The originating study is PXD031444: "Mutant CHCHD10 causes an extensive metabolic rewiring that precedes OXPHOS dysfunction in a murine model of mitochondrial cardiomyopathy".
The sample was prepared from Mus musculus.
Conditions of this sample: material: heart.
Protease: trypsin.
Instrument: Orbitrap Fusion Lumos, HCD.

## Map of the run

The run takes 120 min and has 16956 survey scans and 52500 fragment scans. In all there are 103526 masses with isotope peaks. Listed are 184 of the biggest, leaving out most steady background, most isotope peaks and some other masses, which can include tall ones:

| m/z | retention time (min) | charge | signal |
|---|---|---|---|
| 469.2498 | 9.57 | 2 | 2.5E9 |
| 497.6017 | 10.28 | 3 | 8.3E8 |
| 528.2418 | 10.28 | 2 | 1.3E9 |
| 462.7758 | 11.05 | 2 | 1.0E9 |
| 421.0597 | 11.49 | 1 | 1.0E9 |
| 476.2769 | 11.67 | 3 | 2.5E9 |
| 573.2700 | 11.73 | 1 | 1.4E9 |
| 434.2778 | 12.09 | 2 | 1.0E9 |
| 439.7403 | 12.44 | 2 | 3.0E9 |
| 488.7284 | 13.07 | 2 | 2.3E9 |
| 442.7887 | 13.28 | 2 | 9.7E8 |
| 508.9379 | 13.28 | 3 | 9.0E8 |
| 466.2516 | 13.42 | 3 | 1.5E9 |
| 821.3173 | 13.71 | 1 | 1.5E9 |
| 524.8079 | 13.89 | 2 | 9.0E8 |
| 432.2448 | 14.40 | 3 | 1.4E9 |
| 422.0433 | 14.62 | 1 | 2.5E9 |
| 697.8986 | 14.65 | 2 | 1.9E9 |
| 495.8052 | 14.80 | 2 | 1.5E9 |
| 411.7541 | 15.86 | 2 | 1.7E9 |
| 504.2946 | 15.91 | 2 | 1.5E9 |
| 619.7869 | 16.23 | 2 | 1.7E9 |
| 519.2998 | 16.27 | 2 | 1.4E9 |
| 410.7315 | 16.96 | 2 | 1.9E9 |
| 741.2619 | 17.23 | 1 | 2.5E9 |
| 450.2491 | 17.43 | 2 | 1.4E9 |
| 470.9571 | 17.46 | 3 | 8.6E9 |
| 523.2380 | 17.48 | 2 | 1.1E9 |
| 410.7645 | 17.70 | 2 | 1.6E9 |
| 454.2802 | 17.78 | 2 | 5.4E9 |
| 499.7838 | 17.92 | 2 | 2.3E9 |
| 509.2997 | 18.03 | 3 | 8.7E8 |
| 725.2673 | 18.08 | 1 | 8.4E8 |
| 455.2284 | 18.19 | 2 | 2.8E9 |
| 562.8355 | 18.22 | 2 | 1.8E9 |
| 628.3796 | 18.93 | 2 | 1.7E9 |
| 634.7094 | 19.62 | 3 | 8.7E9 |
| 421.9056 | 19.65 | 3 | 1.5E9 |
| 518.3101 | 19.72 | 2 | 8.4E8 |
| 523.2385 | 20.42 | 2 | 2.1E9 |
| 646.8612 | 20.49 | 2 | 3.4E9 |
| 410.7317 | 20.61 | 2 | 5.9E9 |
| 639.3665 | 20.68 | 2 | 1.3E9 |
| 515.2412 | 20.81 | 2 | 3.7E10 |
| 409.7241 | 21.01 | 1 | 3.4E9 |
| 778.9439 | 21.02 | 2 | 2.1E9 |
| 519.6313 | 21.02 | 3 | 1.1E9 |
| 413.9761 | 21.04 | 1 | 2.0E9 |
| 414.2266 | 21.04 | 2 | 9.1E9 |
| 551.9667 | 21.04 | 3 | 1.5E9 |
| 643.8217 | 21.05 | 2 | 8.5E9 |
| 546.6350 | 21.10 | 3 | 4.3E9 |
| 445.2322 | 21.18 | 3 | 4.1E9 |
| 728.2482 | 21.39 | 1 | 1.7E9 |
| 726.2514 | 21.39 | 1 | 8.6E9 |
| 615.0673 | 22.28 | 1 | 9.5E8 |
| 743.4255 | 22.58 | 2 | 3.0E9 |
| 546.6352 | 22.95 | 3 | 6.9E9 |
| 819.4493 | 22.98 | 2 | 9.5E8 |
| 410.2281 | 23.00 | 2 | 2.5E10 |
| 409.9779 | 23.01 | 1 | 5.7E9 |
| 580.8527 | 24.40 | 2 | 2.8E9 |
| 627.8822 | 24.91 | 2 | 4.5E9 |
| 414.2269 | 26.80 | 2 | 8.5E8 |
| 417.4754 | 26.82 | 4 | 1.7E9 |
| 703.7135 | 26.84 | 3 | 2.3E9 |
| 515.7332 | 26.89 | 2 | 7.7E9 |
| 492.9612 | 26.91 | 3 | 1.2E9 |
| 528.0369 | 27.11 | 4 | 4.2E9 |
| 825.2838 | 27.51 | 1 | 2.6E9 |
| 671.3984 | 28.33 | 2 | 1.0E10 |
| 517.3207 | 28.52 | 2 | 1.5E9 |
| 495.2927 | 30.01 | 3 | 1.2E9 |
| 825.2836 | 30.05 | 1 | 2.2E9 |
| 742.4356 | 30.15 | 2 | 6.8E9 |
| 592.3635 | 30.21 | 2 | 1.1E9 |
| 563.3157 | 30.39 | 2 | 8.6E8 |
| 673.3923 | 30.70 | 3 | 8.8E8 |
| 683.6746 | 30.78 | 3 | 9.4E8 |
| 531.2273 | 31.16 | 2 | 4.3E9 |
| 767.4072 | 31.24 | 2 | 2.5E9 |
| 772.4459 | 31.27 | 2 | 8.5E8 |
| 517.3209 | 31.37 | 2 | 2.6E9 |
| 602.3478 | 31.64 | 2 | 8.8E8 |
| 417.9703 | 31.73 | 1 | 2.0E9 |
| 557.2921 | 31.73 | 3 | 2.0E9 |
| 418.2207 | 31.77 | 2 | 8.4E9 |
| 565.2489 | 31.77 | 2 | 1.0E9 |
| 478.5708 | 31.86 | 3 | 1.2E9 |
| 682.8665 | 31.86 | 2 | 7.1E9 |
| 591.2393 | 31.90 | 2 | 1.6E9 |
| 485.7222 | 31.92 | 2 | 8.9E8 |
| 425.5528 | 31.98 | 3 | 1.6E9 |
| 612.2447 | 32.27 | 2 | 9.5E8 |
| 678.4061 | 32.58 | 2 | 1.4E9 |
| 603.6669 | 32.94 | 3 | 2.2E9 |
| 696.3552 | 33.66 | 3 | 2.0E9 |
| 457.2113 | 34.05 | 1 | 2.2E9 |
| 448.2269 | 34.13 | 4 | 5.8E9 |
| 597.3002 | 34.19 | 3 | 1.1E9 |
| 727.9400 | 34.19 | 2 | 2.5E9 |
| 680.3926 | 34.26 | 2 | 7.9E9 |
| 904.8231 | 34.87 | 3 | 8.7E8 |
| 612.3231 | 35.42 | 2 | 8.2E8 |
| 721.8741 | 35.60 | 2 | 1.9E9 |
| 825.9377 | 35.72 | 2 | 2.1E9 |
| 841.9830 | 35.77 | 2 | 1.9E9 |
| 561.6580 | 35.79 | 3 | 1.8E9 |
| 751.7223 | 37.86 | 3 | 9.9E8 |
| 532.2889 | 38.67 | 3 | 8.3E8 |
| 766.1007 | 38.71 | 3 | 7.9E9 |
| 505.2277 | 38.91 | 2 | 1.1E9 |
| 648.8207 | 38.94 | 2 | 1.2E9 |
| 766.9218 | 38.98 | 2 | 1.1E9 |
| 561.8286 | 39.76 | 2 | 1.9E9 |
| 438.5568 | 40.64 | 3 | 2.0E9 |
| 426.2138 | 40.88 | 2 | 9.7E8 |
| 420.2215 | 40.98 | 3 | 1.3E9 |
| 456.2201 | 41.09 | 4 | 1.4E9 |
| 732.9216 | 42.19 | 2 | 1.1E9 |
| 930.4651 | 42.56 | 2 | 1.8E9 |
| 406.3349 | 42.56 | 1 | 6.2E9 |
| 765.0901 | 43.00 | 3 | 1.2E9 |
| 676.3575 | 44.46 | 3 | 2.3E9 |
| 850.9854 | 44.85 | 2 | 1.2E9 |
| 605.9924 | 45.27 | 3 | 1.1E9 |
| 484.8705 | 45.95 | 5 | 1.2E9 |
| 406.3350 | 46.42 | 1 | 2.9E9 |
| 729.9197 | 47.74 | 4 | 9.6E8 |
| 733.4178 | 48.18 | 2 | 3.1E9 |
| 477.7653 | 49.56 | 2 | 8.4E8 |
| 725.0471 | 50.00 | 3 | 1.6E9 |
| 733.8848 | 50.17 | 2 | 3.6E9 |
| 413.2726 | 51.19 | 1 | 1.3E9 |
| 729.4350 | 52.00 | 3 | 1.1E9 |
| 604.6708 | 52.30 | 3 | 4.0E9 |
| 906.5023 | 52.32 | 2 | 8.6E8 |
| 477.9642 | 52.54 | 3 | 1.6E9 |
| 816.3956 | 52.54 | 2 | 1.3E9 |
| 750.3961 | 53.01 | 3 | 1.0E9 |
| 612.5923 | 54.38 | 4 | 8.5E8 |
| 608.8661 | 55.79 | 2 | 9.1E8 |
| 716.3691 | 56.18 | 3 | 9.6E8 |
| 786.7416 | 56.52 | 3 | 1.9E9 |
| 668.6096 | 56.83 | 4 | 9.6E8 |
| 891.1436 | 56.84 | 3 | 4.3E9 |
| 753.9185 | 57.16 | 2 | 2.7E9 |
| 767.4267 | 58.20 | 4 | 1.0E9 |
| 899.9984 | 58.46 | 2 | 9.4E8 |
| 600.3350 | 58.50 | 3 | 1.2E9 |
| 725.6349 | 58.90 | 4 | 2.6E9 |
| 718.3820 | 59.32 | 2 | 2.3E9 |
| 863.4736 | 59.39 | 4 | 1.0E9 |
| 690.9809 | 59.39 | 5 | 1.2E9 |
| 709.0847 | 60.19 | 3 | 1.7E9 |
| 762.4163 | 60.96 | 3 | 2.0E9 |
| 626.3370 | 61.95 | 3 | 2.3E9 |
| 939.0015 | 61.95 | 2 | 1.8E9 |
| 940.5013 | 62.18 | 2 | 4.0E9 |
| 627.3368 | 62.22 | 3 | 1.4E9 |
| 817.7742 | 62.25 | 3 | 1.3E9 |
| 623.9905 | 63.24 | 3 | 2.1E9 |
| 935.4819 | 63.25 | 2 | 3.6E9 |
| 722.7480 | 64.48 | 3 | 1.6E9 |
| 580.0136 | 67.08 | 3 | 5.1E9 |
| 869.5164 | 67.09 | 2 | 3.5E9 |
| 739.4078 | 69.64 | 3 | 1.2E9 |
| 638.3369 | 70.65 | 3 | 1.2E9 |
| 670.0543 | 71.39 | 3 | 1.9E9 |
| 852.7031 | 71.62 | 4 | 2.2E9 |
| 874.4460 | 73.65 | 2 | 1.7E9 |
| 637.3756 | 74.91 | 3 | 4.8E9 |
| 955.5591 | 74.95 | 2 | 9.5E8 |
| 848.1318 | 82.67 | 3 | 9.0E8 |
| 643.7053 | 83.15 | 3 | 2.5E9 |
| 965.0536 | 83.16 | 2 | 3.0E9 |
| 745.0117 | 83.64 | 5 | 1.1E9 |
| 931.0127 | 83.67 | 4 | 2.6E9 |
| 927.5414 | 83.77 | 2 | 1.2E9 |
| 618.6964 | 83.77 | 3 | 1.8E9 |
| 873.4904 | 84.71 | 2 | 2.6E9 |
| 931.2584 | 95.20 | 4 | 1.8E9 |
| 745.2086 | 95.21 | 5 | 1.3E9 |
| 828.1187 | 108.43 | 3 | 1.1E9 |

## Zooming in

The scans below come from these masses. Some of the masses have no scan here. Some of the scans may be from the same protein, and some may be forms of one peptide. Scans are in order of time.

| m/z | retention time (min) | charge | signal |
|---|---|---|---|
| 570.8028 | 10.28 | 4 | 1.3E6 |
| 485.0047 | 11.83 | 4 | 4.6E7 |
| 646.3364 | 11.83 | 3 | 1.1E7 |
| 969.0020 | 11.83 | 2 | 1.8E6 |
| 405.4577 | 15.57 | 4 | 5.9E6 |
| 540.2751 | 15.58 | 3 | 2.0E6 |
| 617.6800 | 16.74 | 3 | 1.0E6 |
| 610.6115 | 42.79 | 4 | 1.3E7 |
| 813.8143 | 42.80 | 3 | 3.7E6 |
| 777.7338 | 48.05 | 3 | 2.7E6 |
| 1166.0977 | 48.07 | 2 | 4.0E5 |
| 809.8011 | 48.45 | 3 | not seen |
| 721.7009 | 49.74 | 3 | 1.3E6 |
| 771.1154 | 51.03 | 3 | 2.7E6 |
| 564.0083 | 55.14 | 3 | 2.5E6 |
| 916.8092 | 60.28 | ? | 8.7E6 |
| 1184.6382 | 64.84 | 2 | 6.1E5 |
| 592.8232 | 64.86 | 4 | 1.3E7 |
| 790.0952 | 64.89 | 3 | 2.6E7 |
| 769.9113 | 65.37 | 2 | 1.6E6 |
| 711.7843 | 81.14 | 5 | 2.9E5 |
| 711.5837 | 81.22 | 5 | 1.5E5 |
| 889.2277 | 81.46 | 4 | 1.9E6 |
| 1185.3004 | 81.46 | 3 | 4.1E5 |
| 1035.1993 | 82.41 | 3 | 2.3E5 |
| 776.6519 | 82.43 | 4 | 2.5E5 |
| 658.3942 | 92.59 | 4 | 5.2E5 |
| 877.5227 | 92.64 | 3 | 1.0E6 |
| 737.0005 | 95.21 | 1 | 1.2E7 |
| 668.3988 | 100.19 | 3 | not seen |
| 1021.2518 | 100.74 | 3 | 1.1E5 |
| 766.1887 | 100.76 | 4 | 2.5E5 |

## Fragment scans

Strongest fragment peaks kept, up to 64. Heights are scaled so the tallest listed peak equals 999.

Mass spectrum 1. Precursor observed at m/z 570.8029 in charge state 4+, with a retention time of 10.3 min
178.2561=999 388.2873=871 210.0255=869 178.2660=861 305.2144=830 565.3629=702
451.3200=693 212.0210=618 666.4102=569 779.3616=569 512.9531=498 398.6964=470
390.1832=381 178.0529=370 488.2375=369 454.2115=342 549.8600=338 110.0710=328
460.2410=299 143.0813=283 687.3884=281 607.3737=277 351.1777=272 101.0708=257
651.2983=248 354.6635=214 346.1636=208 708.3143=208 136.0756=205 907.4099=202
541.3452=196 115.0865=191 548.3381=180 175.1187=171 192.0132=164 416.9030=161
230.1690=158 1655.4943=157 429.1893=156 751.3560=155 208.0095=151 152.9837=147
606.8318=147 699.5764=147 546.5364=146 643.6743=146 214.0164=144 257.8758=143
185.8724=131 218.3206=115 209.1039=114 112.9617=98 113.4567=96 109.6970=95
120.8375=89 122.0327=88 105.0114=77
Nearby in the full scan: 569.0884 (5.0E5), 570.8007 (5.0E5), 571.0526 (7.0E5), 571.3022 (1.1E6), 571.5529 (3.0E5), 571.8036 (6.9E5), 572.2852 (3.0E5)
Ranked matches:
1. AAAHHYGAQC(cam)DK(tmtpro)TNK(tmtpro) (0.99)
From: NADH dehydrogenase [ubiquinone] 1 alpha subcomplex subunit 8 (Ndufa8, Q9DCJ5)
Fragment assignments:
Q immonium	101.0708
H immonium	110.0710
a2	115.0865
Y immonium	136.0756
b2	143.0813
int AH	209.1039
whole tag	305.2144
int AHH	346.1636
b4	351.1777
b7++	354.6635
b8++	390.1832
int HYGA	429.1893
y1	451.3200
b9++	454.2115
a5	460.2410
b5	488.2375
y4-NH3++	541.3452
y2-NH3	548.3381
y4++	549.8600
y2	565.3629
y5++	607.3737
b6	651.2983
y3	666.4102
y6++	687.3884
b7	708.3143
b8	779.3616
b9	907.4099

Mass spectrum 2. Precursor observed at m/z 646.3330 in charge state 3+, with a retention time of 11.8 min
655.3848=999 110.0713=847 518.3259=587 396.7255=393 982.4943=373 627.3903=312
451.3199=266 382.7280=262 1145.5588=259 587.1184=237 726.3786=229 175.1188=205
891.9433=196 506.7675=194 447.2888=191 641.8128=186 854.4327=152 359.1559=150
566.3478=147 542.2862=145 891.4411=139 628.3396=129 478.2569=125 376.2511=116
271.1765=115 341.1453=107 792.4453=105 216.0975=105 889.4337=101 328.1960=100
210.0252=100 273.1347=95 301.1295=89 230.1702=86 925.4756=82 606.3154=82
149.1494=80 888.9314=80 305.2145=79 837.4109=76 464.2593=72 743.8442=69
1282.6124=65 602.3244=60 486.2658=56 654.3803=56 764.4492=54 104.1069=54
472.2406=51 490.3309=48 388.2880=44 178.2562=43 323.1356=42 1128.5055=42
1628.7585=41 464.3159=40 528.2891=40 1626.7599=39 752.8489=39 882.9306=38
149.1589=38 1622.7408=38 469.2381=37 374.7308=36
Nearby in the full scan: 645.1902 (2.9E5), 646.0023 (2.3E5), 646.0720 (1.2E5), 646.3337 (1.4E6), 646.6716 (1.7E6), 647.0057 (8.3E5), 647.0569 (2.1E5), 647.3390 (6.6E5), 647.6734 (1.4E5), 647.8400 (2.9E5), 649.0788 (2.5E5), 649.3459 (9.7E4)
Ranked matches:
1. (tmtpro)-AAAHHYGAQC(cam)DK(tmtpro) (0.90)
From: NADH dehydrogenase [ubiquinone] 1 alpha subcomplex subunit 8 (Ndufa8, Q9DCJ5)
Fragment assignments:
H immonium	110.0713
int HY-CO	273.1347
int HY	301.1295
whole tag	305.2145
b4++	328.1960
b1	376.2511
b5++	396.7255
b2	447.2888
y1	451.3199
b6++	478.2569
a3	490.3309
b7++	506.7675
b3	518.3259
b8++	542.2862
y2	566.3478
b9++	606.3154
a4	627.3903
y8++	641.8128
b4	655.3848
y3	726.3786
b11++	743.8442
a5	764.4492
b5	792.4453
y4-NH3	837.4109
y4	854.4327
y5	925.4756
y6	982.4943
y7	1145.5588
y8	1282.6124

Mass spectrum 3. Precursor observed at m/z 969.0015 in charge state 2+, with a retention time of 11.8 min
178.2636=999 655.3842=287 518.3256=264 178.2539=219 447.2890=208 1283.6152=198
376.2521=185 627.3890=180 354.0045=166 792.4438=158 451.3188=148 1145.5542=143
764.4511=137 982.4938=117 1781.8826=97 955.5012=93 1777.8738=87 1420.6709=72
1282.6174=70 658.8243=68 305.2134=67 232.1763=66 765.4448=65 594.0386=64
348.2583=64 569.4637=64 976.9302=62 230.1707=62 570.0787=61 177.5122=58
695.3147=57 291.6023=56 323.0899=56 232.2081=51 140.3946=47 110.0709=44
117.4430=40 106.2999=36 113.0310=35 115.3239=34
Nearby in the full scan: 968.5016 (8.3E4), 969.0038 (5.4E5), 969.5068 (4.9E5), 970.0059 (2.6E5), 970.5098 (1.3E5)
The same neutral mass as scan 2, in a different charge state and at about the same time. Shared peaks include that scan's b2, b3, b4, b5, y1, y6, y7 and y8.
Ranked matches:
1. (tmtpro)-AAAHHYGAQC(cam)DK(tmtpro) (0.99)
From: NADH dehydrogenase [ubiquinone] 1 alpha subcomplex subunit 8 (Ndufa8, Q9DCJ5)
Fragment assignments:
H immonium	110.0709
whole tag	305.2134
a1	348.2583
b1	376.2521
b2	447.2890
y1	451.3188
b3	518.3256
a4	627.3890
b4	655.3842
a5	764.4511
b5	792.4438
b6	955.5012
y6	982.4938
y7	1145.5542
y8	1282.6174

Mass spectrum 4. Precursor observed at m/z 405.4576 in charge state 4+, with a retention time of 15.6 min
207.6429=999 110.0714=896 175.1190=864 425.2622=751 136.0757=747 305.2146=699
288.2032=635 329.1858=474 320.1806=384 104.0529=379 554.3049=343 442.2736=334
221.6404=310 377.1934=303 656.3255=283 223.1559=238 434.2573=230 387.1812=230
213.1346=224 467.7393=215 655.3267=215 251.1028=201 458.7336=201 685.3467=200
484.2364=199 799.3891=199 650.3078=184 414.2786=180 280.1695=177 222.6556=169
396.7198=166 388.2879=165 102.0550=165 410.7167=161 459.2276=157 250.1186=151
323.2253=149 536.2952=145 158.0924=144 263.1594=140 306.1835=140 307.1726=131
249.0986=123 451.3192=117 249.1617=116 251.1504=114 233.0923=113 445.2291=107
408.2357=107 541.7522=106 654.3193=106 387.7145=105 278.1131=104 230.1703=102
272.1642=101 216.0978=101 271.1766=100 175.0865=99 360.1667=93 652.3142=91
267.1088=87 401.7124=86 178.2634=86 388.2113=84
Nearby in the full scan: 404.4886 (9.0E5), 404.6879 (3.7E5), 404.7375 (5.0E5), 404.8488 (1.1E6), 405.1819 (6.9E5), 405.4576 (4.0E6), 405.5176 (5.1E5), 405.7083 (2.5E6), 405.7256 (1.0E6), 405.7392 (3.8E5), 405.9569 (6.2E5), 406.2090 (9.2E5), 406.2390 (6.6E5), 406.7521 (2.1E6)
Ranked matches:
1. (tmtpro)-HTNYNMEHIR (0.99)
From: Alpha-actinin-1 (Actn1, Q7TPR4)
Fragment assignments:
E immonium	102.0550
M immonium	104.0529
H immonium	110.0714
Y immonium	136.0757
y1-NH3	158.0924
y1	175.1190
y3++	213.1346
int TN	216.0978
b1++	221.6404
int HI-CO	223.1559
int EH-H2O	249.0986
int NY-CO	250.1186
int HI	251.1504
b2-H2O++	263.1594
int EH	267.1088
y2-NH3	271.1766
b2++	272.1642
int NY	278.1131
y2	288.2032
whole tag	305.2146
b3-H2O++	320.1806
b3++	329.1858
b4-H2O++	401.7124
y3-NH3	408.2357
b4++	410.7167
a1	414.2786
y3	425.2622
b1	442.2736
b5-H2O++	458.7336
b5-NH3++	459.2276
b5++	467.7393
y4-H2O	536.2952
y4	554.3049
y5	685.3467
y6	799.3891

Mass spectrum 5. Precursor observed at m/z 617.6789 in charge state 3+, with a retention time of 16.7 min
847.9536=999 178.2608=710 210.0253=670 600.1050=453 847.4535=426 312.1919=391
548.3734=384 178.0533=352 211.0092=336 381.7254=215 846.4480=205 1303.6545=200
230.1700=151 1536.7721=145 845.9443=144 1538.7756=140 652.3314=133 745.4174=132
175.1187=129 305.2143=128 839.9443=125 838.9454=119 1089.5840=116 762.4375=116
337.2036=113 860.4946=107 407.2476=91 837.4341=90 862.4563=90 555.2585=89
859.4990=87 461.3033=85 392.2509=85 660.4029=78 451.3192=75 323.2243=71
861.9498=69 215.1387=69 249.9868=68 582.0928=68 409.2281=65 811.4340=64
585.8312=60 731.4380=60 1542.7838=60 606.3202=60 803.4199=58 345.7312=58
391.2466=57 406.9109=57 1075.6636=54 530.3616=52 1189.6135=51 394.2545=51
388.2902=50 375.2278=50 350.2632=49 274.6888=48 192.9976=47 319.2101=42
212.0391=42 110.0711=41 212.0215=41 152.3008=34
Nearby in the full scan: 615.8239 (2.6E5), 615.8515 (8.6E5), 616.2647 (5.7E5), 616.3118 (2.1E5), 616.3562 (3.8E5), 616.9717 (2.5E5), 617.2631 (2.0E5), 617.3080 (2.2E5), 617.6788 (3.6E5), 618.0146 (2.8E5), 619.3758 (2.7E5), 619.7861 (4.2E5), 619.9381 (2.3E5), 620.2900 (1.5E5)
Ranked matches:
1. (tmtpro)-VSRDPSNENPK(tmtpro) (0.95)
From: Antiviral innate immune response receptor RIG-I (Rigi, Q6Q899)
Fragment assignments:
y2++	274.6888
whole tag	305.2143
b4++	381.7254
y1	451.3192
y2-H2O	530.3616
y2	548.3734
b9++	652.3314
b4-NH3	745.4174
b4	762.4375
b5	859.4990
y7	1089.5840
b8	1189.6135
b9	1303.6545

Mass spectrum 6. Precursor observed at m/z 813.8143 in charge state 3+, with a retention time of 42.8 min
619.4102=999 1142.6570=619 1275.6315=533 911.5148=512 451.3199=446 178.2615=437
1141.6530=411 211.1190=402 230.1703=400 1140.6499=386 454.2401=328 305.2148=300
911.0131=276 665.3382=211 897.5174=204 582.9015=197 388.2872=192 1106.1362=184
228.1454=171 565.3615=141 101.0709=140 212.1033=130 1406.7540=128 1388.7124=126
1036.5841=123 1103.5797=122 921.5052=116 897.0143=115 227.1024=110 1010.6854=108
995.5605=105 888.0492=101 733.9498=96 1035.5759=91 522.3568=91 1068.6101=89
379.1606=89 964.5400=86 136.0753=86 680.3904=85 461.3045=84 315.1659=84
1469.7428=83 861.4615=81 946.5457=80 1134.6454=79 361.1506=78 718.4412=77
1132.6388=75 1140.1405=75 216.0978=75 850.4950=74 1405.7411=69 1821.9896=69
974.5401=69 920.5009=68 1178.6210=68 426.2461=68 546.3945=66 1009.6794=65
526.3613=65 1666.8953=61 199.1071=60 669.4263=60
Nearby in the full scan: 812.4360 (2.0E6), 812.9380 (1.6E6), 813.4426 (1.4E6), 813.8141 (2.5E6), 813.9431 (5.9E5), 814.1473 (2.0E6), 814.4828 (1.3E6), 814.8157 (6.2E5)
Ranked matches:
1. ARPEPNPVIEGDLK(tmtpro)PAK(tmtpro) (0.99)
From: NADH dehydrogenase [ubiquinone] 1 alpha subcomplex subunit 8 (Ndufa8, Q9DCJ5)
Fragment assignments:
b2-NH3	211.1190
b2	228.1454
whole tag	305.2148
a4	426.2461
y1	451.3199
b4	454.2401
y2	522.3568
y4++	526.3613
y5++	582.9015
y3	619.4102
b6	665.3382
int GDLK(tmtpro)	718.4412
b8	861.4615
y11++	888.0492
b14++	911.0131
b14++ isotope	911.5148
a9	946.5457
b9	974.5401
b10	1103.5797
b12	1275.6315
b13	1388.7124

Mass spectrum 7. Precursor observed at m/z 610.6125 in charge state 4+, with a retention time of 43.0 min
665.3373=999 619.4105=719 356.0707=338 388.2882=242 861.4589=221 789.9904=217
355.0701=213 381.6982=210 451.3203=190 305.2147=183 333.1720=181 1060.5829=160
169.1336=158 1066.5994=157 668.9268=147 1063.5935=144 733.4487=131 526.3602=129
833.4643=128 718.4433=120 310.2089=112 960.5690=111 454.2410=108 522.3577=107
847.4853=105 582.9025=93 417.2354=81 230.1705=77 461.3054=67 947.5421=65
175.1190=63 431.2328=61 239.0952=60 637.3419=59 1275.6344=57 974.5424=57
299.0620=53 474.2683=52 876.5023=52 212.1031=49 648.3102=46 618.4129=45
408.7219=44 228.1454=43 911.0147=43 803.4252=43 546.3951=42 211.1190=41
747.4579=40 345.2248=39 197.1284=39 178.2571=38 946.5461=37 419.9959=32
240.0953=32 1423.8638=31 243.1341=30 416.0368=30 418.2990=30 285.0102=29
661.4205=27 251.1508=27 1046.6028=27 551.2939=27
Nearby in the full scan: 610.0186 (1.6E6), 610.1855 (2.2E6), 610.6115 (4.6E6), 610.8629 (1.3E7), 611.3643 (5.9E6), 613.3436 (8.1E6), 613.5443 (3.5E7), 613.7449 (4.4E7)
The same neutral mass as scan 6, at another charge and at about the same time. Recurring here: scan 6's b9, b12, b14++, y1, y2, y3, y4++ and y5++.
Ranked matches:
1. ARPEPNPVIEGDLK(tmtpro)PAK(tmtpro) (0.99)
From: NADH dehydrogenase [ubiquinone] 1 alpha subcomplex subunit 8 (Ndufa8, Q9DCJ5)
Fragment assignments:
int PV-CO	169.1336
int PV	197.1284
b2-NH3	211.1190
int PN	212.1031
b2	228.1454
int IE	243.1341
whole tag	305.2147
y3++	310.2089
b6++	333.1720
b7++	381.6982
b8++	431.2328
y1	451.3203
b4	454.2410
y2	522.3577
y4++	526.3602
int LK(tmtpro)	546.3951
b5	551.2939
y5++	582.9025
y3	619.4105
a6	637.3419
b6-NH3	648.3102
int DLK(tmtpro)	661.4205
b6	665.3373
y7++	668.9268
int GDLK(tmtpro)	718.4433
y8++	733.4487
y9++	789.9904
a8	833.4643
b8	861.4589
b14++	911.0147
a9	946.5461
b9	974.5424
b12	1275.6344

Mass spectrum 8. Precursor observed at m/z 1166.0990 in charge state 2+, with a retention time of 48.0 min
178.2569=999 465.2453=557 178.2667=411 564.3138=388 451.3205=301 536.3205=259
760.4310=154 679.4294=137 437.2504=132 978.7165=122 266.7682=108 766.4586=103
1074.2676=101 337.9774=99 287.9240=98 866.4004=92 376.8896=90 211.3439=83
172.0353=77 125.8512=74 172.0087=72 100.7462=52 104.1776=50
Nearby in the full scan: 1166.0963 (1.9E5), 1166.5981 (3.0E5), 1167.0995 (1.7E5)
Ranked matches:
1. (tmtpro)-C(cam)VPVVC(cam)DSSQESEVK(tmtpro) (0.90)
From: Dehydrogenase/reductase SDR family member 1 (Dhrs1, Q99L04)
Fragment assignments:
a1	437.2504
y1	451.3205
b1	465.2453
a2	536.3205
b2	564.3138
y3	679.4294
b4	760.4310
y4	766.4586

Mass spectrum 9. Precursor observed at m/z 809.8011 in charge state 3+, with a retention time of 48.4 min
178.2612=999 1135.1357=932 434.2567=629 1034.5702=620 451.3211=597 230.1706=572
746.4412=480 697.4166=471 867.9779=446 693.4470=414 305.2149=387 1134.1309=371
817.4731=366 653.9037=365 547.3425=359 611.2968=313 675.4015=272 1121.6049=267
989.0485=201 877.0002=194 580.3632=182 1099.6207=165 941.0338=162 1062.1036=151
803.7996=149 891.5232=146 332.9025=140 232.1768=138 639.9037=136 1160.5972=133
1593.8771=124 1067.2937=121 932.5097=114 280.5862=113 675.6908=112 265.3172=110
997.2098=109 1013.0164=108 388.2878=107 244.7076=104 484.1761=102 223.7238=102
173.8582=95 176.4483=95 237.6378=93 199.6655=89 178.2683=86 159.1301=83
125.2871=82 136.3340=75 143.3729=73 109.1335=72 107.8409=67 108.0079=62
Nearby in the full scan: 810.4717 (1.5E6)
Ranked matches:
1. (tmtpro)-ELQAAGK(tmtpro)SPEDLEK(tmtpro) (0.99)
From: Glucose-6-phosphate isomerase (Gpi, P06745)
Fragment assignments:
whole tag	305.2149
b1	434.2567
y1	451.3211
b2	547.3425
y2	580.3632
b7++	653.9037
b3	675.4015
y3	693.4470
b8++	697.4166
b4	746.4412
precursor-H2O+++	803.7996
b5	817.4731
b11++	867.9779
y11++	877.0002
y12-NH3++	932.5097
y12++	941.0338
b13++	989.0485
y6	1034.5702
y7	1121.6049

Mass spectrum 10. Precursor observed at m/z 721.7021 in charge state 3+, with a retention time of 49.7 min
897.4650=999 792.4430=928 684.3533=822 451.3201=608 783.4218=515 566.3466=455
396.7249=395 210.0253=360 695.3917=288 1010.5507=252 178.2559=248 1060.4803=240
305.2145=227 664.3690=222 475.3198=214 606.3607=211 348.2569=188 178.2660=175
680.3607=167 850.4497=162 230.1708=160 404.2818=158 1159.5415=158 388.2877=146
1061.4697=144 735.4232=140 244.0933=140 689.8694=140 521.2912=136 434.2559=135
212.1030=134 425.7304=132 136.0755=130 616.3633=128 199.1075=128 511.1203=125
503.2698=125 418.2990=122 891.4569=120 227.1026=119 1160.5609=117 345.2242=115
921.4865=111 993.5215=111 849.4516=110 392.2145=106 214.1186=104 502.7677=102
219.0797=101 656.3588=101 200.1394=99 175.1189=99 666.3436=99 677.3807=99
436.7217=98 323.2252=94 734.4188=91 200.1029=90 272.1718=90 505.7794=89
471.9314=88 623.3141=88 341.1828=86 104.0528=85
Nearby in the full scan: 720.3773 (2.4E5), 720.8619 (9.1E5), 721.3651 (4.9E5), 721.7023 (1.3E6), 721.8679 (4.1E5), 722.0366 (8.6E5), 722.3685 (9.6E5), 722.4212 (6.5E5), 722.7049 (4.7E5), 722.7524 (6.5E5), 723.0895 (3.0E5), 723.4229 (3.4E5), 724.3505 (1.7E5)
Ranked matches:
1. (tmtpro)-ESYVNLC(cam)SNPEDK(tmtpro) (0.99)
From: Cullin-5 (Cul5, Q9D5V5)
Fragment assignments:
Y immonium	136.0755
int PE-CO	199.1075
int NP	212.1030
int VN	214.1186
int PE	227.1026
whole tag	305.2145
y4++	396.7249
b1	434.2559
y1	451.3201
b2	521.2912
y2	566.3466
a3	656.3588
b3-H2O	666.3436
y3-H2O	677.3807
b3	684.3533
y3	695.3917
b4	783.4218
y4	792.4430
b5	897.4650
y6	993.5215
b6	1010.5507

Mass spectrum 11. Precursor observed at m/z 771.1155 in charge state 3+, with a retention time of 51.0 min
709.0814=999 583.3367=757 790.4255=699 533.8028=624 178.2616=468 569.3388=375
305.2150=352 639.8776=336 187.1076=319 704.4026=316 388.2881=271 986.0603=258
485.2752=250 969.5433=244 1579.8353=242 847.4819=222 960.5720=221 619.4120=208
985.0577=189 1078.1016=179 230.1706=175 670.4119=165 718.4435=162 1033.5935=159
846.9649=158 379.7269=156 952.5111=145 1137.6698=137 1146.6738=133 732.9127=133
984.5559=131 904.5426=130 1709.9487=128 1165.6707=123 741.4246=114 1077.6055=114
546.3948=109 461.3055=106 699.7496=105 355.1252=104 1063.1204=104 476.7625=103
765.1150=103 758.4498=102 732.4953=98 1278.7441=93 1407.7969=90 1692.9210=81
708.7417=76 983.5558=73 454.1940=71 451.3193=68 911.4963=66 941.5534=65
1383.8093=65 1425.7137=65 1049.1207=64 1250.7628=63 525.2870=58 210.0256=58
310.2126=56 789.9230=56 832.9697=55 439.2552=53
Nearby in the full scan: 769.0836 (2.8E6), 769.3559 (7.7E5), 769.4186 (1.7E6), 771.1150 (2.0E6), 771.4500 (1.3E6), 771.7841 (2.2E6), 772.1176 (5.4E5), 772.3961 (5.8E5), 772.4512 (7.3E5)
Ranked matches:
1. (tmtpro)-ARPEPNPVIEGDLK(tmtpro)PA (0.99)
From: NADH dehydrogenase [ubiquinone] 1 alpha subcomplex subunit 8 (Ndufa8, Q9DCJ5)
Fragment assignments:
y2	187.1076
whole tag	305.2150
y3++	310.2126
b4++	379.7269
int PVIE	439.2552
b6-NH3++	476.7625
b6++	485.2752
b7-NH3++	525.2870
b7++	533.8028
int LK(tmtpro)	546.3948
b8++	583.3367
y3	619.4120
b9++	639.8776
b10++	704.4026
int GDLK(tmtpro)	718.4435
y4	732.4953
b11++	732.9127
b4-NH3	741.4246
b4	758.4498
precursor-H2O+++	765.1150
b12++	790.4255
y13-H2O++	832.9697
b13++	846.9649
y6	904.5426
a6	941.5534
b6-NH3	952.5111
b6	969.5433
y7	1033.5935
b14++	1063.1204
a8	1137.6698
y8	1146.6738
b8	1165.6707
a9	1250.7628
b9	1278.7441
b10	1407.7969
b12	1579.8353
b13	1692.9210

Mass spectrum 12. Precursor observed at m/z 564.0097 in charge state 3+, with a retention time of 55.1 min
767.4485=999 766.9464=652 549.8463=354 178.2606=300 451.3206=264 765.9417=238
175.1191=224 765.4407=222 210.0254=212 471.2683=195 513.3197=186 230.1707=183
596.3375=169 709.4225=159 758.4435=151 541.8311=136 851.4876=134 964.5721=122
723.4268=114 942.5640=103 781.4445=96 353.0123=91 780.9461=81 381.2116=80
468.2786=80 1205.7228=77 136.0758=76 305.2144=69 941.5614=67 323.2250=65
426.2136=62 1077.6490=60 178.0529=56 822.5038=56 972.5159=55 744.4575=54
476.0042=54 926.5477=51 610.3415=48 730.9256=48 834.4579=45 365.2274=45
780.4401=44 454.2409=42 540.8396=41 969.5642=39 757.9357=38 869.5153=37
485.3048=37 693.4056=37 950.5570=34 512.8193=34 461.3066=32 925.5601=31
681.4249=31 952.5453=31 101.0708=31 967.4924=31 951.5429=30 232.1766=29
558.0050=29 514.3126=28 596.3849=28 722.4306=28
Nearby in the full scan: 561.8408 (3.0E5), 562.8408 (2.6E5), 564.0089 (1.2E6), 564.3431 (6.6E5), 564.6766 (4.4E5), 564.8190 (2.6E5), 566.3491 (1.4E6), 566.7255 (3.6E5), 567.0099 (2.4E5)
Ranked matches:
1. (tmtpro)-YQLLQLRPAQR (0.99)
From: N-alpha-acetyltransferase 15, NatA auxiliary subunit (Naa15, Q80UM3)
Fragment assignments:
Q immonium	101.0708
Y immonium	136.0758
y1	175.1191
whole tag	305.2144
y4-NH3	454.2409
b1	468.2786
y4	471.2683
precursor-H2O+++	558.0050
b2	596.3375
y5-NH3	610.3415
a3	681.4249
b3	709.4225
y6-NH3	723.4268
b4	822.5038
y7-NH3	851.4876
b5	950.5570
y8-NH3	964.5721
y9-NH3	1077.6490
y10-NH3	1205.7228

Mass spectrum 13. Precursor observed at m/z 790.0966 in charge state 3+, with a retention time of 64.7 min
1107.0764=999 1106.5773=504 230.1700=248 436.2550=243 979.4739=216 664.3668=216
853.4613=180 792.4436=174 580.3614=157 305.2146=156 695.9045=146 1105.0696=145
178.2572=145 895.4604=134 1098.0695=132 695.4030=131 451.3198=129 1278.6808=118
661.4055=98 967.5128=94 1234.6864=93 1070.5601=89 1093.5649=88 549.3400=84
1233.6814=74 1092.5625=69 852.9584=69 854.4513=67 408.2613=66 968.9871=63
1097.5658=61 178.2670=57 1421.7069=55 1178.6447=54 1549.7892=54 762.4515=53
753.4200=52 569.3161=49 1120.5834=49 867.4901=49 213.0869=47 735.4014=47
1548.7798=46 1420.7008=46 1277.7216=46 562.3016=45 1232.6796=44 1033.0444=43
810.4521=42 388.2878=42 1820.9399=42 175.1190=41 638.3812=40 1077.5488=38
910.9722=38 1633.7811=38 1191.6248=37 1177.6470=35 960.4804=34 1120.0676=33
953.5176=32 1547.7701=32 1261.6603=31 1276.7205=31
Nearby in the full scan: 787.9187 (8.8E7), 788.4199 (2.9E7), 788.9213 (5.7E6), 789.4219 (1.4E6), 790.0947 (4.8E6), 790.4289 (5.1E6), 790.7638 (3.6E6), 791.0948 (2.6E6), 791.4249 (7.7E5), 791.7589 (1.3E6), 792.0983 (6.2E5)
Ranked matches:
1. (tmtpro)-MLDAEDIVGTARPDEK(tmtpro) (0.99)
From: Alpha-actinin-1 (Actn1, Q7TPR4)
Fragment assignments:
whole tag	305.2146
a1	408.2613
b1	436.2550
y1	451.3198
b2	549.3400
y2	580.3614
b3	664.3668
b4	735.4014
y4	792.4436
y13++	852.9584
b6	979.4739
b7	1092.5625
b7 isotope	1093.5649
y8	1177.6470
b8	1191.6248
y9	1276.7205
y9 isotope	1277.7216

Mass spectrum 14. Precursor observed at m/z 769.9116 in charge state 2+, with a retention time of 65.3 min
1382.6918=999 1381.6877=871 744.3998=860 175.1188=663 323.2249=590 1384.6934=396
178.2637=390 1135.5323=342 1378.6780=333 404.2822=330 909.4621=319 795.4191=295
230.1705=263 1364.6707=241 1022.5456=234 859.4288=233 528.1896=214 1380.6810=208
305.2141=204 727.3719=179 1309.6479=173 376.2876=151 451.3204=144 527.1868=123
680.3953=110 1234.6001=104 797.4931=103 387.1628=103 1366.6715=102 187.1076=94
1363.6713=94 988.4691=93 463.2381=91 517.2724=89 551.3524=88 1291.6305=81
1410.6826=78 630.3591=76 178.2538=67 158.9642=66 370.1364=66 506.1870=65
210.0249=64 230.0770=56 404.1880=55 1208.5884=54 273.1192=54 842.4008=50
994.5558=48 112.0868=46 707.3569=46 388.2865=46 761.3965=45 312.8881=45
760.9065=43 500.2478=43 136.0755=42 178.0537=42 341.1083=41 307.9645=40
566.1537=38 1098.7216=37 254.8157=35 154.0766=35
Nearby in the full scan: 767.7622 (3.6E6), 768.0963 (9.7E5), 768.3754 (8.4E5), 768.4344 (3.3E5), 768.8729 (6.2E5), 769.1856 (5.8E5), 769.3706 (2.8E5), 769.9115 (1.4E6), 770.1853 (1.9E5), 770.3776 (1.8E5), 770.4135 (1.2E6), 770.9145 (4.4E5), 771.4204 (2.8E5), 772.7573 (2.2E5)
Ranked matches:
1. (tmtpro)-VFEDNLLNDR (0.99)
From: Tubulin-specific chaperone D (Tbcd, Q8BYA0)
Fragment assignments:
R-NH3 immonium	112.0868
y1	175.1188
y2-NH3	273.1192
whole tag	305.2141
a1	376.2876
y3-NH3	387.1628
y3	404.1880
b1	404.2822
y4-NH3	500.2478
int FEDN	506.1870
y4	517.2724
b2	551.3524
y5	630.3591
b3	680.3953
y6-NH3	727.3719
y6	744.3998
precursor-H2O++	760.9065
precursor-NH3++	761.3965
b4	795.4191
y7-NH3	842.4008
y7	859.4288
b5	909.4621
y8	988.4691
a6	994.5558
b6	1022.5456
y9	1135.5323

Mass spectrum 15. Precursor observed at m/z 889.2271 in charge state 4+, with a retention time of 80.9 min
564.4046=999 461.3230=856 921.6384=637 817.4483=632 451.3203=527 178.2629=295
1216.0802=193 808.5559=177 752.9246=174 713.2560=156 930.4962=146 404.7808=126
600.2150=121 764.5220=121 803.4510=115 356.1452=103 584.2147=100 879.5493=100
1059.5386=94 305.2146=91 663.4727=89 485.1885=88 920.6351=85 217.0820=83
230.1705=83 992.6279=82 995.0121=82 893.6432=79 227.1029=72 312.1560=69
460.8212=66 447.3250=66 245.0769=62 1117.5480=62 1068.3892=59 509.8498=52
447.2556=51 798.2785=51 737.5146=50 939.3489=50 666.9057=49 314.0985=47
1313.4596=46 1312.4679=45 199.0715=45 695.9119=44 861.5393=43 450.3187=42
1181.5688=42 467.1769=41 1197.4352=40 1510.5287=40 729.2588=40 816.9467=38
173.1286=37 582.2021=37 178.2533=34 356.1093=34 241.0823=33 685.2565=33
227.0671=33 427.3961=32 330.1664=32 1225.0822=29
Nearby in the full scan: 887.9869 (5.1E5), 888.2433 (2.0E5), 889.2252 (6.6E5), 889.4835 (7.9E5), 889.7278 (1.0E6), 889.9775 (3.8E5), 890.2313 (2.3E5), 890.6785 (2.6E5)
Ranked matches:
1. (tmtpro)-K(tmtpro)AIPPGC(cam)GDEPEEEDESILDTVIK(tmtpro) (0.99)
From: Complexin-1 (Cplx1, P63040)
Fragment assignments:
int ES-H2O	199.0715
int ES	217.0820
int DE-H2O	227.0671
int EP	227.1029
int DE	245.0769
whole tag	305.2146
int ESI-H2O	312.1560
int ESI	330.1664
int EPE	356.1452
b2++	404.7808
y1	451.3203
b3++	461.3230
int EPEE	485.1885
b4++	509.8498
y2	564.4046
int PPGC(cam)GD	584.2147
int PEEED	600.2150
y3	663.4727
b7++	666.9057
int PEEEDE	729.2588
b1	737.5146
b9++	752.9246
y4	764.5220
b2	808.5559
b10++	817.4483
y5-H2O	861.5393
y5	879.5493
a3	893.6432
b3	921.6384
b12++	930.4962
y6	992.6279
b13++	995.0121
b14++	1059.5386
b16++	1181.5688
b17-H2O++	1216.0802
b17++	1225.0822

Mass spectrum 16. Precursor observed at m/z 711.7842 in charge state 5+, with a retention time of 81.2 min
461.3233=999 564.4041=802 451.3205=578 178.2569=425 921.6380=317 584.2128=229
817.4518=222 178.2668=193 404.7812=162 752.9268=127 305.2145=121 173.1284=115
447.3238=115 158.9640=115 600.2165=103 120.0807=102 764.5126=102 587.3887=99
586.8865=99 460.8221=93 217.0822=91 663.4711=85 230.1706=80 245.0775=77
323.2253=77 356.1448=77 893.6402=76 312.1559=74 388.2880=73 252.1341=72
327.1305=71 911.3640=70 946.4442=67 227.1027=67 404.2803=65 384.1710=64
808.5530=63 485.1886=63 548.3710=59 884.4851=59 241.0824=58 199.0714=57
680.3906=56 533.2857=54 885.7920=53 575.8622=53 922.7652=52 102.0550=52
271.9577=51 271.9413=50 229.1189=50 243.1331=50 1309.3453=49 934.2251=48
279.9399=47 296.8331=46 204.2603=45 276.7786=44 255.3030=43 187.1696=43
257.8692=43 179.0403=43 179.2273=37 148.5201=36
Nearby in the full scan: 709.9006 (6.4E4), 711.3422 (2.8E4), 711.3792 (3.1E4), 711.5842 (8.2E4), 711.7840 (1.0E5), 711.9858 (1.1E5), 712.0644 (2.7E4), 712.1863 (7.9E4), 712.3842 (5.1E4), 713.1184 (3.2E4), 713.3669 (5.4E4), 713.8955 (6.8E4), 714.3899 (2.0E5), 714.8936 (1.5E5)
Ranked matches:
1. (tmtpro)-K(tmtpro)AIPPGC(cam)GDEPEEEDESILDTVIK(tmtpro) selected as M+1 (0.90)
From: Complexin-1 (Cplx1, P63040)
Fragment assignments:
E immonium	102.0550
int ES-H2O	199.0714
int ES	217.0822
int EP	227.1027
int LD	229.1189
int DE	245.0775
int PPG	252.1341
whole tag	305.2145
int EPE	356.1448
b2++	404.7812
y1	451.3205
b3++	461.3233
int EPEE	485.1886
y2	564.4041
int PPGC(cam)GD	584.2128
b6++	586.8865
b6++ isotope	587.3887
int PEEED	600.2165
y3	663.4711
b9++	752.9268
b2	808.5530
b10++	817.4518
a3	893.6402
b3	921.6380

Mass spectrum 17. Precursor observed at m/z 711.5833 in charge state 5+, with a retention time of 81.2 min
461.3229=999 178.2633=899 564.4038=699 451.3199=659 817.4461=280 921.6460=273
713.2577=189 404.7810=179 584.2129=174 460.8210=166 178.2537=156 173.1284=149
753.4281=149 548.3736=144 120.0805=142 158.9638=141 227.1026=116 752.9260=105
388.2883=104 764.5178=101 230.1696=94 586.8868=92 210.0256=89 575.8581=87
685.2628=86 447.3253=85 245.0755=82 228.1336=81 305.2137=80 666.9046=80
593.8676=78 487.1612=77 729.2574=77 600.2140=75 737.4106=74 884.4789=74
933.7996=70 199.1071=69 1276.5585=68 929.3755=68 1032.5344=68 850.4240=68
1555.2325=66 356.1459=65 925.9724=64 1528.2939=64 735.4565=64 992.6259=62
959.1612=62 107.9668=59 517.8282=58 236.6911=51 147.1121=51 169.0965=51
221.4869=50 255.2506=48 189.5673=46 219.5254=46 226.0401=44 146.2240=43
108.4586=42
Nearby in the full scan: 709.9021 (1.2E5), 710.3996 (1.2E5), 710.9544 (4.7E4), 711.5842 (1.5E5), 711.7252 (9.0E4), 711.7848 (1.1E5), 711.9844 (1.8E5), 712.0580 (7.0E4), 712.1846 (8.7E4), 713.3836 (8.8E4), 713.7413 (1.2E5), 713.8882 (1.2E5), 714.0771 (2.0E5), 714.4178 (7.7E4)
Same neutral mass as scan 15, in a different charge state and at about the same time. Recurring here: that scan's b3++, b7++, b9++, b10++, y1, y2, y4 and y6.
Ranked matches:
1. (tmtpro)-K(tmtpro)AIPPGC(cam)GDEPEEEDESILDTVIK(tmtpro) (0.90)
From: Complexin-1 (Cplx1, P63040)
Fragment assignments:
int EP-CO	199.1071
int EP	227.1026
int DE	245.0755
whole tag	305.2137
int EPE	356.1459
b2++	404.7810
y1	451.3199
b3++	461.3229
int PGC(cam)GD	487.1612
y2	564.4038
int PPGC(cam)GD	584.2129
b6++	586.8868
int PEEED	600.2140
b7++	666.9046
int PEEEDE	729.2574
b9++	752.9260
b9++ isotope	753.4281
y4	764.5178
b10++	817.4461
b3	921.6460
y6	992.6259

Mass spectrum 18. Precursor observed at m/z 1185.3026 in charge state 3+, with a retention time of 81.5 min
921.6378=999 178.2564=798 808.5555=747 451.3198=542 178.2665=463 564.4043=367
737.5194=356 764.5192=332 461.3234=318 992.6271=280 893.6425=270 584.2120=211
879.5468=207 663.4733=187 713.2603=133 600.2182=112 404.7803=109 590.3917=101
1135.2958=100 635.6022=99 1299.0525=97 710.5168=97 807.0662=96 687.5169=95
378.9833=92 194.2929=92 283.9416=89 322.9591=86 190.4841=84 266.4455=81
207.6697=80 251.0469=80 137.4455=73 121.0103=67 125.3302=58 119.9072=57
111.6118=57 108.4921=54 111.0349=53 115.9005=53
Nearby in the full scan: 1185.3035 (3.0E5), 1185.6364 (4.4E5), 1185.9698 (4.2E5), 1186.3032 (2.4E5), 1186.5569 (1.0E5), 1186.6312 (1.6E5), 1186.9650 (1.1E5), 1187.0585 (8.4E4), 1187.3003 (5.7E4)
Same neutral mass as scan 17, in a different charge state and at about the same time. Recurring here: scan 17's b2++, b3, b3++, y1, y2, y4 and y6.
Ranked matches:
1. (tmtpro)-K(tmtpro)AIPPGC(cam)GDEPEEEDESILDTVIK(tmtpro) (0.90)
From: Complexin-1 (Cplx1, P63040)
Fragment assignments:
b2++	404.7803
y1	451.3198
b3++	461.3234
y2	564.4043
int PPGC(cam)GD	584.2120
int PEEED	600.2182
y3	663.4733
b1	737.5194
y4	764.5192
b2	808.5555
y5	879.5468
a3	893.6425
b3	921.6378
y6	992.6271

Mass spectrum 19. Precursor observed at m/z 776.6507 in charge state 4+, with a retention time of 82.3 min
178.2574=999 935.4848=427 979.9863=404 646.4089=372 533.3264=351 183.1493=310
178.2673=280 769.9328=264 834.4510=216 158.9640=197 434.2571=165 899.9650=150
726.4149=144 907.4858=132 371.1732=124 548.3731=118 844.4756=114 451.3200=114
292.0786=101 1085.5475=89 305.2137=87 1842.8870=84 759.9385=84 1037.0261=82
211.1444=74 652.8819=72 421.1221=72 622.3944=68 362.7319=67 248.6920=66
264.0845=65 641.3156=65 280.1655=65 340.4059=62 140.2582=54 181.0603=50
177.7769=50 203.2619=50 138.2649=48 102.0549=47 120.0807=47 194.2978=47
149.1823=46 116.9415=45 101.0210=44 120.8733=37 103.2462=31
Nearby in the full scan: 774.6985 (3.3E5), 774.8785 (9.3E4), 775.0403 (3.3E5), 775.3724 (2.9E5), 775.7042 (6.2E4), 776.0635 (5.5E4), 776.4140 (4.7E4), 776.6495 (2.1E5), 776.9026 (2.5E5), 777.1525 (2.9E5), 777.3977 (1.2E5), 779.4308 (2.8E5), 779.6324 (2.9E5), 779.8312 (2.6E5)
Ranked matches:
1. (tmtpro)-EVLEC(cam)PIC(cam)MESFTEEQLRPK(tmtpro) (0.99)
From: E3 ubiquitin-protein ligase TRIM32 (Trim32, Q8CH72)
Fragment assignments:
E immonium	102.0549
F immonium	120.0807
int PI-CO	183.1493
int PI	211.1444
int C(cam)M-CO	264.0845
int C(cam)M	292.0786
whole tag	305.2137
int C(cam)PI	371.1732
int C(cam)ME	421.1221
b1	434.2571
y1	451.3200
b2	533.3264
y2	548.3731
b3	646.4089
y8++	652.8819
y9++	726.4149
y10++	769.9328
y11++	834.4510
y12++	899.9650
a5	907.4858
b5	935.4848
y13++	979.9863

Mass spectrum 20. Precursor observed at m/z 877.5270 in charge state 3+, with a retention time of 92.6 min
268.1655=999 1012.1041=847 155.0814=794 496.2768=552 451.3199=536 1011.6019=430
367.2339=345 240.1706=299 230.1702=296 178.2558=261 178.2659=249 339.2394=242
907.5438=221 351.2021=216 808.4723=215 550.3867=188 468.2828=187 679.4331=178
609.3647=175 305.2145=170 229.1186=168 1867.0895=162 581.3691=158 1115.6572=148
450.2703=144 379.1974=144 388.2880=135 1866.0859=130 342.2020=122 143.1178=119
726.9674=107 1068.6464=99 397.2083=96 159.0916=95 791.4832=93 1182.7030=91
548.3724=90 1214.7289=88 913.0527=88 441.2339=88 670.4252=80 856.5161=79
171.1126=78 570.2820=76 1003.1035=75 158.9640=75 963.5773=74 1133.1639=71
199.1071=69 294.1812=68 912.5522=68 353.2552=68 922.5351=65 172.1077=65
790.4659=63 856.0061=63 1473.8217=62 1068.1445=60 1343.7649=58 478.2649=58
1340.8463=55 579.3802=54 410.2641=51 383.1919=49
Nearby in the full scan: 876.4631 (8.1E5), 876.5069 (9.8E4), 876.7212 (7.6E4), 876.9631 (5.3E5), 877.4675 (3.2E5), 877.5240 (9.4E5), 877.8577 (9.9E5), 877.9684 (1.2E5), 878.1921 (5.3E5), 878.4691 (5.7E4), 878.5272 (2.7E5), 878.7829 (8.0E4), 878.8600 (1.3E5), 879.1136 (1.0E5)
Ranked matches:
1. PGIVELPTLEELK(tmtpro)VEEVK(tmtpro) (0.99)
From: NADH dehydrogenase [ubiquinone] 1 alpha subcomplex subunit 8 (Ndufa8, Q9DCJ5)
Fragment assignments:
int GI-CO	143.1178
b2	155.0814
int GI	171.1126
int PT	199.1071
int VE	229.1186
a3	240.1706
b3	268.1655
whole tag	305.2145
a4	339.2394
int IVE	342.2020
b4	367.2339
int ELPT	441.2339
y1	451.3199
a5	468.2828
b5-H2O	478.2649
b5	496.2768
y2	550.3867
a6	581.3691
b6	609.3647
y6++	670.4252
y3	679.4331
y7++	726.9674
y4-H2O	790.4659
y8++	791.4832
y4	808.4723
y9++	856.0061
y5	907.5438
y10++	912.5522
y10++ isotope	913.0527
y12++	1011.6019
y12++ isotope	1012.1041
y13++	1068.1445
y13++ isotope	1068.6464

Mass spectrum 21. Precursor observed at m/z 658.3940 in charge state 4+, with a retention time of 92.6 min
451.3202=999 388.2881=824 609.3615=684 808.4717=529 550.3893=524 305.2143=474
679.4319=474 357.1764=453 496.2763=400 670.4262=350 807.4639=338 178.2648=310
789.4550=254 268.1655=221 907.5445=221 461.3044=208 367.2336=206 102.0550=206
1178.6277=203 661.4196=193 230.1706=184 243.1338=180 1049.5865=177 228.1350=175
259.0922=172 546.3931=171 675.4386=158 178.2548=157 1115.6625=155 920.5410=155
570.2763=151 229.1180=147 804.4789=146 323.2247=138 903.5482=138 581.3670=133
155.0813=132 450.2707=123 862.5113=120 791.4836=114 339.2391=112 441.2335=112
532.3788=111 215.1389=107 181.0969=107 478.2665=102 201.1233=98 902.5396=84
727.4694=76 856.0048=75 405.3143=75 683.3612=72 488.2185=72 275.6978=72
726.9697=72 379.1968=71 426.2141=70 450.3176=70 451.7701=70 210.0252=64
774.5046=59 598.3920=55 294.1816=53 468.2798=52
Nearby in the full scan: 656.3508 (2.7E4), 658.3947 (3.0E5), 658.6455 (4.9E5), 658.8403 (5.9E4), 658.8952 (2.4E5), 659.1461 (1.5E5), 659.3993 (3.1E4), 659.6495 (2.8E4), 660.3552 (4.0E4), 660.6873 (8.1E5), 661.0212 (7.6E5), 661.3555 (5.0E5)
Same neutral mass as scan 20, at another charge and at about the same time. Recurring here: scan 20's y2, y3, y4, y5, y6++, y7++, y8++ and y9++.
Ranked matches:
1. PGIVELPTLEELK(tmtpro)VEEVK(tmtpro) (0.99)
From: NADH dehydrogenase [ubiquinone] 1 alpha subcomplex subunit 8 (Ndufa8, Q9DCJ5)
Fragment assignments:
E immonium	102.0550
b2	155.0813
int VE-CO	201.1233
int TL	215.1389
int VE	229.1180
int EL	243.1338
int EE	259.0922
b3	268.1655
y2++	275.6978
whole tag	305.2143
a4	339.2391
b4	367.2336
int ELPT	441.2335
y1	451.3202
a5	468.2798
b5-H2O	478.2665
b5	496.2763
y2-H2O	532.3788
int LK(tmtpro)	546.3931
y2	550.3893
int PTLEE	570.2763
a6	581.3670
b6	609.3615
y3-H2O	661.4196
y6++	670.4262
int ELK(tmtpro)	675.4386
y3	679.4319
int PTLEEL	683.3612
y7++	726.9697
y7++ isotope	727.4694
int ELK(tmtpro)V	774.5046
b8-H2O	789.4550
y8++	791.4836
int EELK(tmtpro)	804.4789
b8	807.4639
y4	808.4717
y9++	856.0048
b13++	862.5113
b9-H2O	902.5396
y5	907.5445
b9	920.5410
b10	1049.5865
b11	1178.6277

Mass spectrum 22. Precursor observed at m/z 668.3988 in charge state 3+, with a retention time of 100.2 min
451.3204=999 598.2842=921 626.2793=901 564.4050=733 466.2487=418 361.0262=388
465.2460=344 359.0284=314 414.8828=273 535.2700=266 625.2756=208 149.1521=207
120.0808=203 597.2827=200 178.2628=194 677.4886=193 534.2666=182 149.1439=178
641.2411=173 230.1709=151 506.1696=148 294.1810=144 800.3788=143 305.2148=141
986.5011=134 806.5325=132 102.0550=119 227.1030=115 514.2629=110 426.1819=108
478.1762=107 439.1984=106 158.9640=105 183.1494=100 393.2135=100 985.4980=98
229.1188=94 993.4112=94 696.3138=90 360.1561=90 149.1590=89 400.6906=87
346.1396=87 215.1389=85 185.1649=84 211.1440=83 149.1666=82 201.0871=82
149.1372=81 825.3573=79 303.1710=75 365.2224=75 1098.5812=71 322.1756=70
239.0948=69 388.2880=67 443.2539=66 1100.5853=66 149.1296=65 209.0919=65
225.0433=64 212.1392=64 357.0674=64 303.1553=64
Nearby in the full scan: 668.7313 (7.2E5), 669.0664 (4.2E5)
Ranked matches:
1. ISNAQLQTELVEILK(tmtpro) (0.99)
From: Cullin-5 (Cul5, Q9D5V5)
Fragment assignments:
E immonium	102.0550
whole tag	305.2148
int TELV	443.2539
y1	451.3204
b5	514.2629
y2	564.4050
y3	677.4886
y4	806.5325
b9	985.4980
b10	1098.5812

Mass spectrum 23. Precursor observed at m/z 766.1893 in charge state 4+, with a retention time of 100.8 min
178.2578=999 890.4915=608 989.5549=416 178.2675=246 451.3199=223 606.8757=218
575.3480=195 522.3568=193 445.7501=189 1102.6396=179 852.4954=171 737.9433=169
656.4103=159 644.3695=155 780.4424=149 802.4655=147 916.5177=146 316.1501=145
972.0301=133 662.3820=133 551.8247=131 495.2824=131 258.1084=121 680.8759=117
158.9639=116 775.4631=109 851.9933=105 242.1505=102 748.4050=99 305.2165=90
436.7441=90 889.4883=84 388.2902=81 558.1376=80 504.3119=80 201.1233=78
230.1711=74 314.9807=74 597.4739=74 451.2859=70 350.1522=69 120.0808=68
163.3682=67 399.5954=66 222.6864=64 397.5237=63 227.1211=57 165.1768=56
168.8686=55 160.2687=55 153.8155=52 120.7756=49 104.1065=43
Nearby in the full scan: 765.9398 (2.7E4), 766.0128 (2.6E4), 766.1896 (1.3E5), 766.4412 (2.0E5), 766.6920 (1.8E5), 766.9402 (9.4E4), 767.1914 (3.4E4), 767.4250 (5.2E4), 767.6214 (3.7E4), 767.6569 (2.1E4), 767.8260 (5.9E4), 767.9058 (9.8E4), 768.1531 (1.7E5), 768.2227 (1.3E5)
Ranked matches:
1. (tmtpro)-AGAASLDVIQEVEYVK(tmtpro)EEAK(tmtpro) (0.99)
From: Probable ATP-dependent RNA helicase DDX41 (Ddx41, Q91VN6)
Fragment assignments:
int SL	201.1233
int IQ	242.1505
int QE	258.1084
whole tag	305.2165
int SLD	316.1501
y1	451.3199
b3	504.3119
y2	522.3568
b4	575.3480
y5++	606.8757
b5-H2O	644.3695
y6++	656.4103
b5	662.3820
y7++	737.9433
b6	775.4631
y4	780.4424
y8++	802.4655
y9++	851.9933
y9++ isotope	852.4954
b7	890.4915
y10++	916.5177
y11-NH3++	972.0301
b8	989.5549
b9	1102.6396

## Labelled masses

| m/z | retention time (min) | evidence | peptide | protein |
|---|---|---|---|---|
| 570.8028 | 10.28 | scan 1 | AAAHHYGAQC(cam)DK(tmtpro)TNK(tmtpro) | Ndufa8 |
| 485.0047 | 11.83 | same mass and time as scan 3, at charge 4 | (tmtpro)-AAAHHYGAQC(cam)DK(tmtpro) | Ndufa8 |
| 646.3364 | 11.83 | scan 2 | (tmtpro)-AAAHHYGAQC(cam)DK(tmtpro) | Ndufa8 |
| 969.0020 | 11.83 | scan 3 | (tmtpro)-AAAHHYGAQC(cam)DK(tmtpro) | Ndufa8 |
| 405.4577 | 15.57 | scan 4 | (tmtpro)-HTNYNMEHIR | Actn1 |
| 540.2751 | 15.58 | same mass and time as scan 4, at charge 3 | (tmtpro)-HTNYNMEHIR | Actn1 |
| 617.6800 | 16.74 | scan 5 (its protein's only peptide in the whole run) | (tmtpro)-VSRDPSNENPK(tmtpro) | Rigi (rests on one peptide) |
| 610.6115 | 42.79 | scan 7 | ARPEPNPVIEGDLK(tmtpro)PAK(tmtpro) | Ndufa8 |
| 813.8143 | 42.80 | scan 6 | ARPEPNPVIEGDLK(tmtpro)PAK(tmtpro) | Ndufa8 |
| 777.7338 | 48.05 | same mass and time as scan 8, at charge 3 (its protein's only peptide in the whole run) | (tmtpro)-C(cam)VPVVC(cam)DSSQESEVK(tmtpro) | Dhrs1 (rests on one peptide) |
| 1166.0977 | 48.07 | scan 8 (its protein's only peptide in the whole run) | (tmtpro)-C(cam)VPVVC(cam)DSSQESEVK(tmtpro) | Dhrs1 (rests on one peptide) |
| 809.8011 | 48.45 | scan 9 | (tmtpro)-ELQAAGK(tmtpro)SPEDLEK(tmtpro) | Gpi |
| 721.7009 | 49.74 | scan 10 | (tmtpro)-ESYVNLC(cam)SNPEDK(tmtpro) | Cul5 |
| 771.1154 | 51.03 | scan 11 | (tmtpro)-ARPEPNPVIEGDLK(tmtpro)PA | Ndufa8 |
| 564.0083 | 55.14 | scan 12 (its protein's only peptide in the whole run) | (tmtpro)-YQLLQLRPAQR | Naa15 (rests on one peptide) |
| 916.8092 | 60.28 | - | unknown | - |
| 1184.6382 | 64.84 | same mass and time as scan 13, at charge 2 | (tmtpro)-MLDAEDIVGTARPDEK(tmtpro) | Actn1 |
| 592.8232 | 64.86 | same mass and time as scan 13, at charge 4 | (tmtpro)-MLDAEDIVGTARPDEK(tmtpro) | Actn1 |
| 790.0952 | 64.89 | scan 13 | (tmtpro)-MLDAEDIVGTARPDEK(tmtpro) | Actn1 |
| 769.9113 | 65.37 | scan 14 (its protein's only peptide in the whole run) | (tmtpro)-VFEDNLLNDR | Tbcd (rests on one peptide) |
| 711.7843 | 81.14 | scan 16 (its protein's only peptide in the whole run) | (tmtpro)-K(tmtpro)AIPPGC(cam)GDEPEEEDESILDTVIK(tmtpro) selected as M+1 | Cplx1 (rests on one peptide) |
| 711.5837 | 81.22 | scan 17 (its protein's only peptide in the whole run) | (tmtpro)-K(tmtpro)AIPPGC(cam)GDEPEEEDESILDTVIK(tmtpro) | Cplx1 (rests on one peptide) |
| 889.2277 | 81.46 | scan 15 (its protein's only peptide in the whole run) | (tmtpro)-K(tmtpro)AIPPGC(cam)GDEPEEEDESILDTVIK(tmtpro) | Cplx1 (rests on one peptide) |
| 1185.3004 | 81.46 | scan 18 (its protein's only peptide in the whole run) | (tmtpro)-K(tmtpro)AIPPGC(cam)GDEPEEEDESILDTVIK(tmtpro) | Cplx1 (rests on one peptide) |
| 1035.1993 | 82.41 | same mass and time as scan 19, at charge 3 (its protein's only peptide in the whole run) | (tmtpro)-EVLEC(cam)PIC(cam)MESFTEEQLRPK(tmtpro) | Trim32 (rests on one peptide) |
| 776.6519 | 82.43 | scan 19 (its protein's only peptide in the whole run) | (tmtpro)-EVLEC(cam)PIC(cam)MESFTEEQLRPK(tmtpro) | Trim32 (rests on one peptide) |
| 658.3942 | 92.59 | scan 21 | PGIVELPTLEELK(tmtpro)VEEVK(tmtpro) | Ndufa8 |
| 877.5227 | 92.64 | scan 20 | PGIVELPTLEELK(tmtpro)VEEVK(tmtpro) | Ndufa8 |
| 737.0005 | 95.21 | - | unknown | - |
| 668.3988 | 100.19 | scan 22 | ISNAQLQTELVEILK(tmtpro) | Cul5 |
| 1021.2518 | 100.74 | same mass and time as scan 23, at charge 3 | (tmtpro)-AGAASLDVIQEVEYVK(tmtpro)EEAK(tmtpro) | Ddx41 |
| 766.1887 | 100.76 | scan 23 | (tmtpro)-AGAASLDVIQEVEYVK(tmtpro)EEAK(tmtpro) | Ddx41 |

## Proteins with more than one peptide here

- Scans 1, 2, 3, 6, 7, 11, 20 and 21: 5 peptides of NADH dehydrogenase [ubiquinone] 1 alpha subcomplex subunit 8 (Ndufa8, Q9DCJ5). These scans cover residues 2-19, 27-41 and 146-162 of its 172 residues.
- Scans 4 and 13: 2 peptides of Alpha-actinin-1 (Actn1, Q7TPR4). These scans cover residues 221-236 and 705-714 of its 892 residues.
- Scans 10 and 22: 2 peptides of Cullin-5 (Cul5, Q9D5V5). These scans cover residues 182-194 and 729-743 of its 780 residues.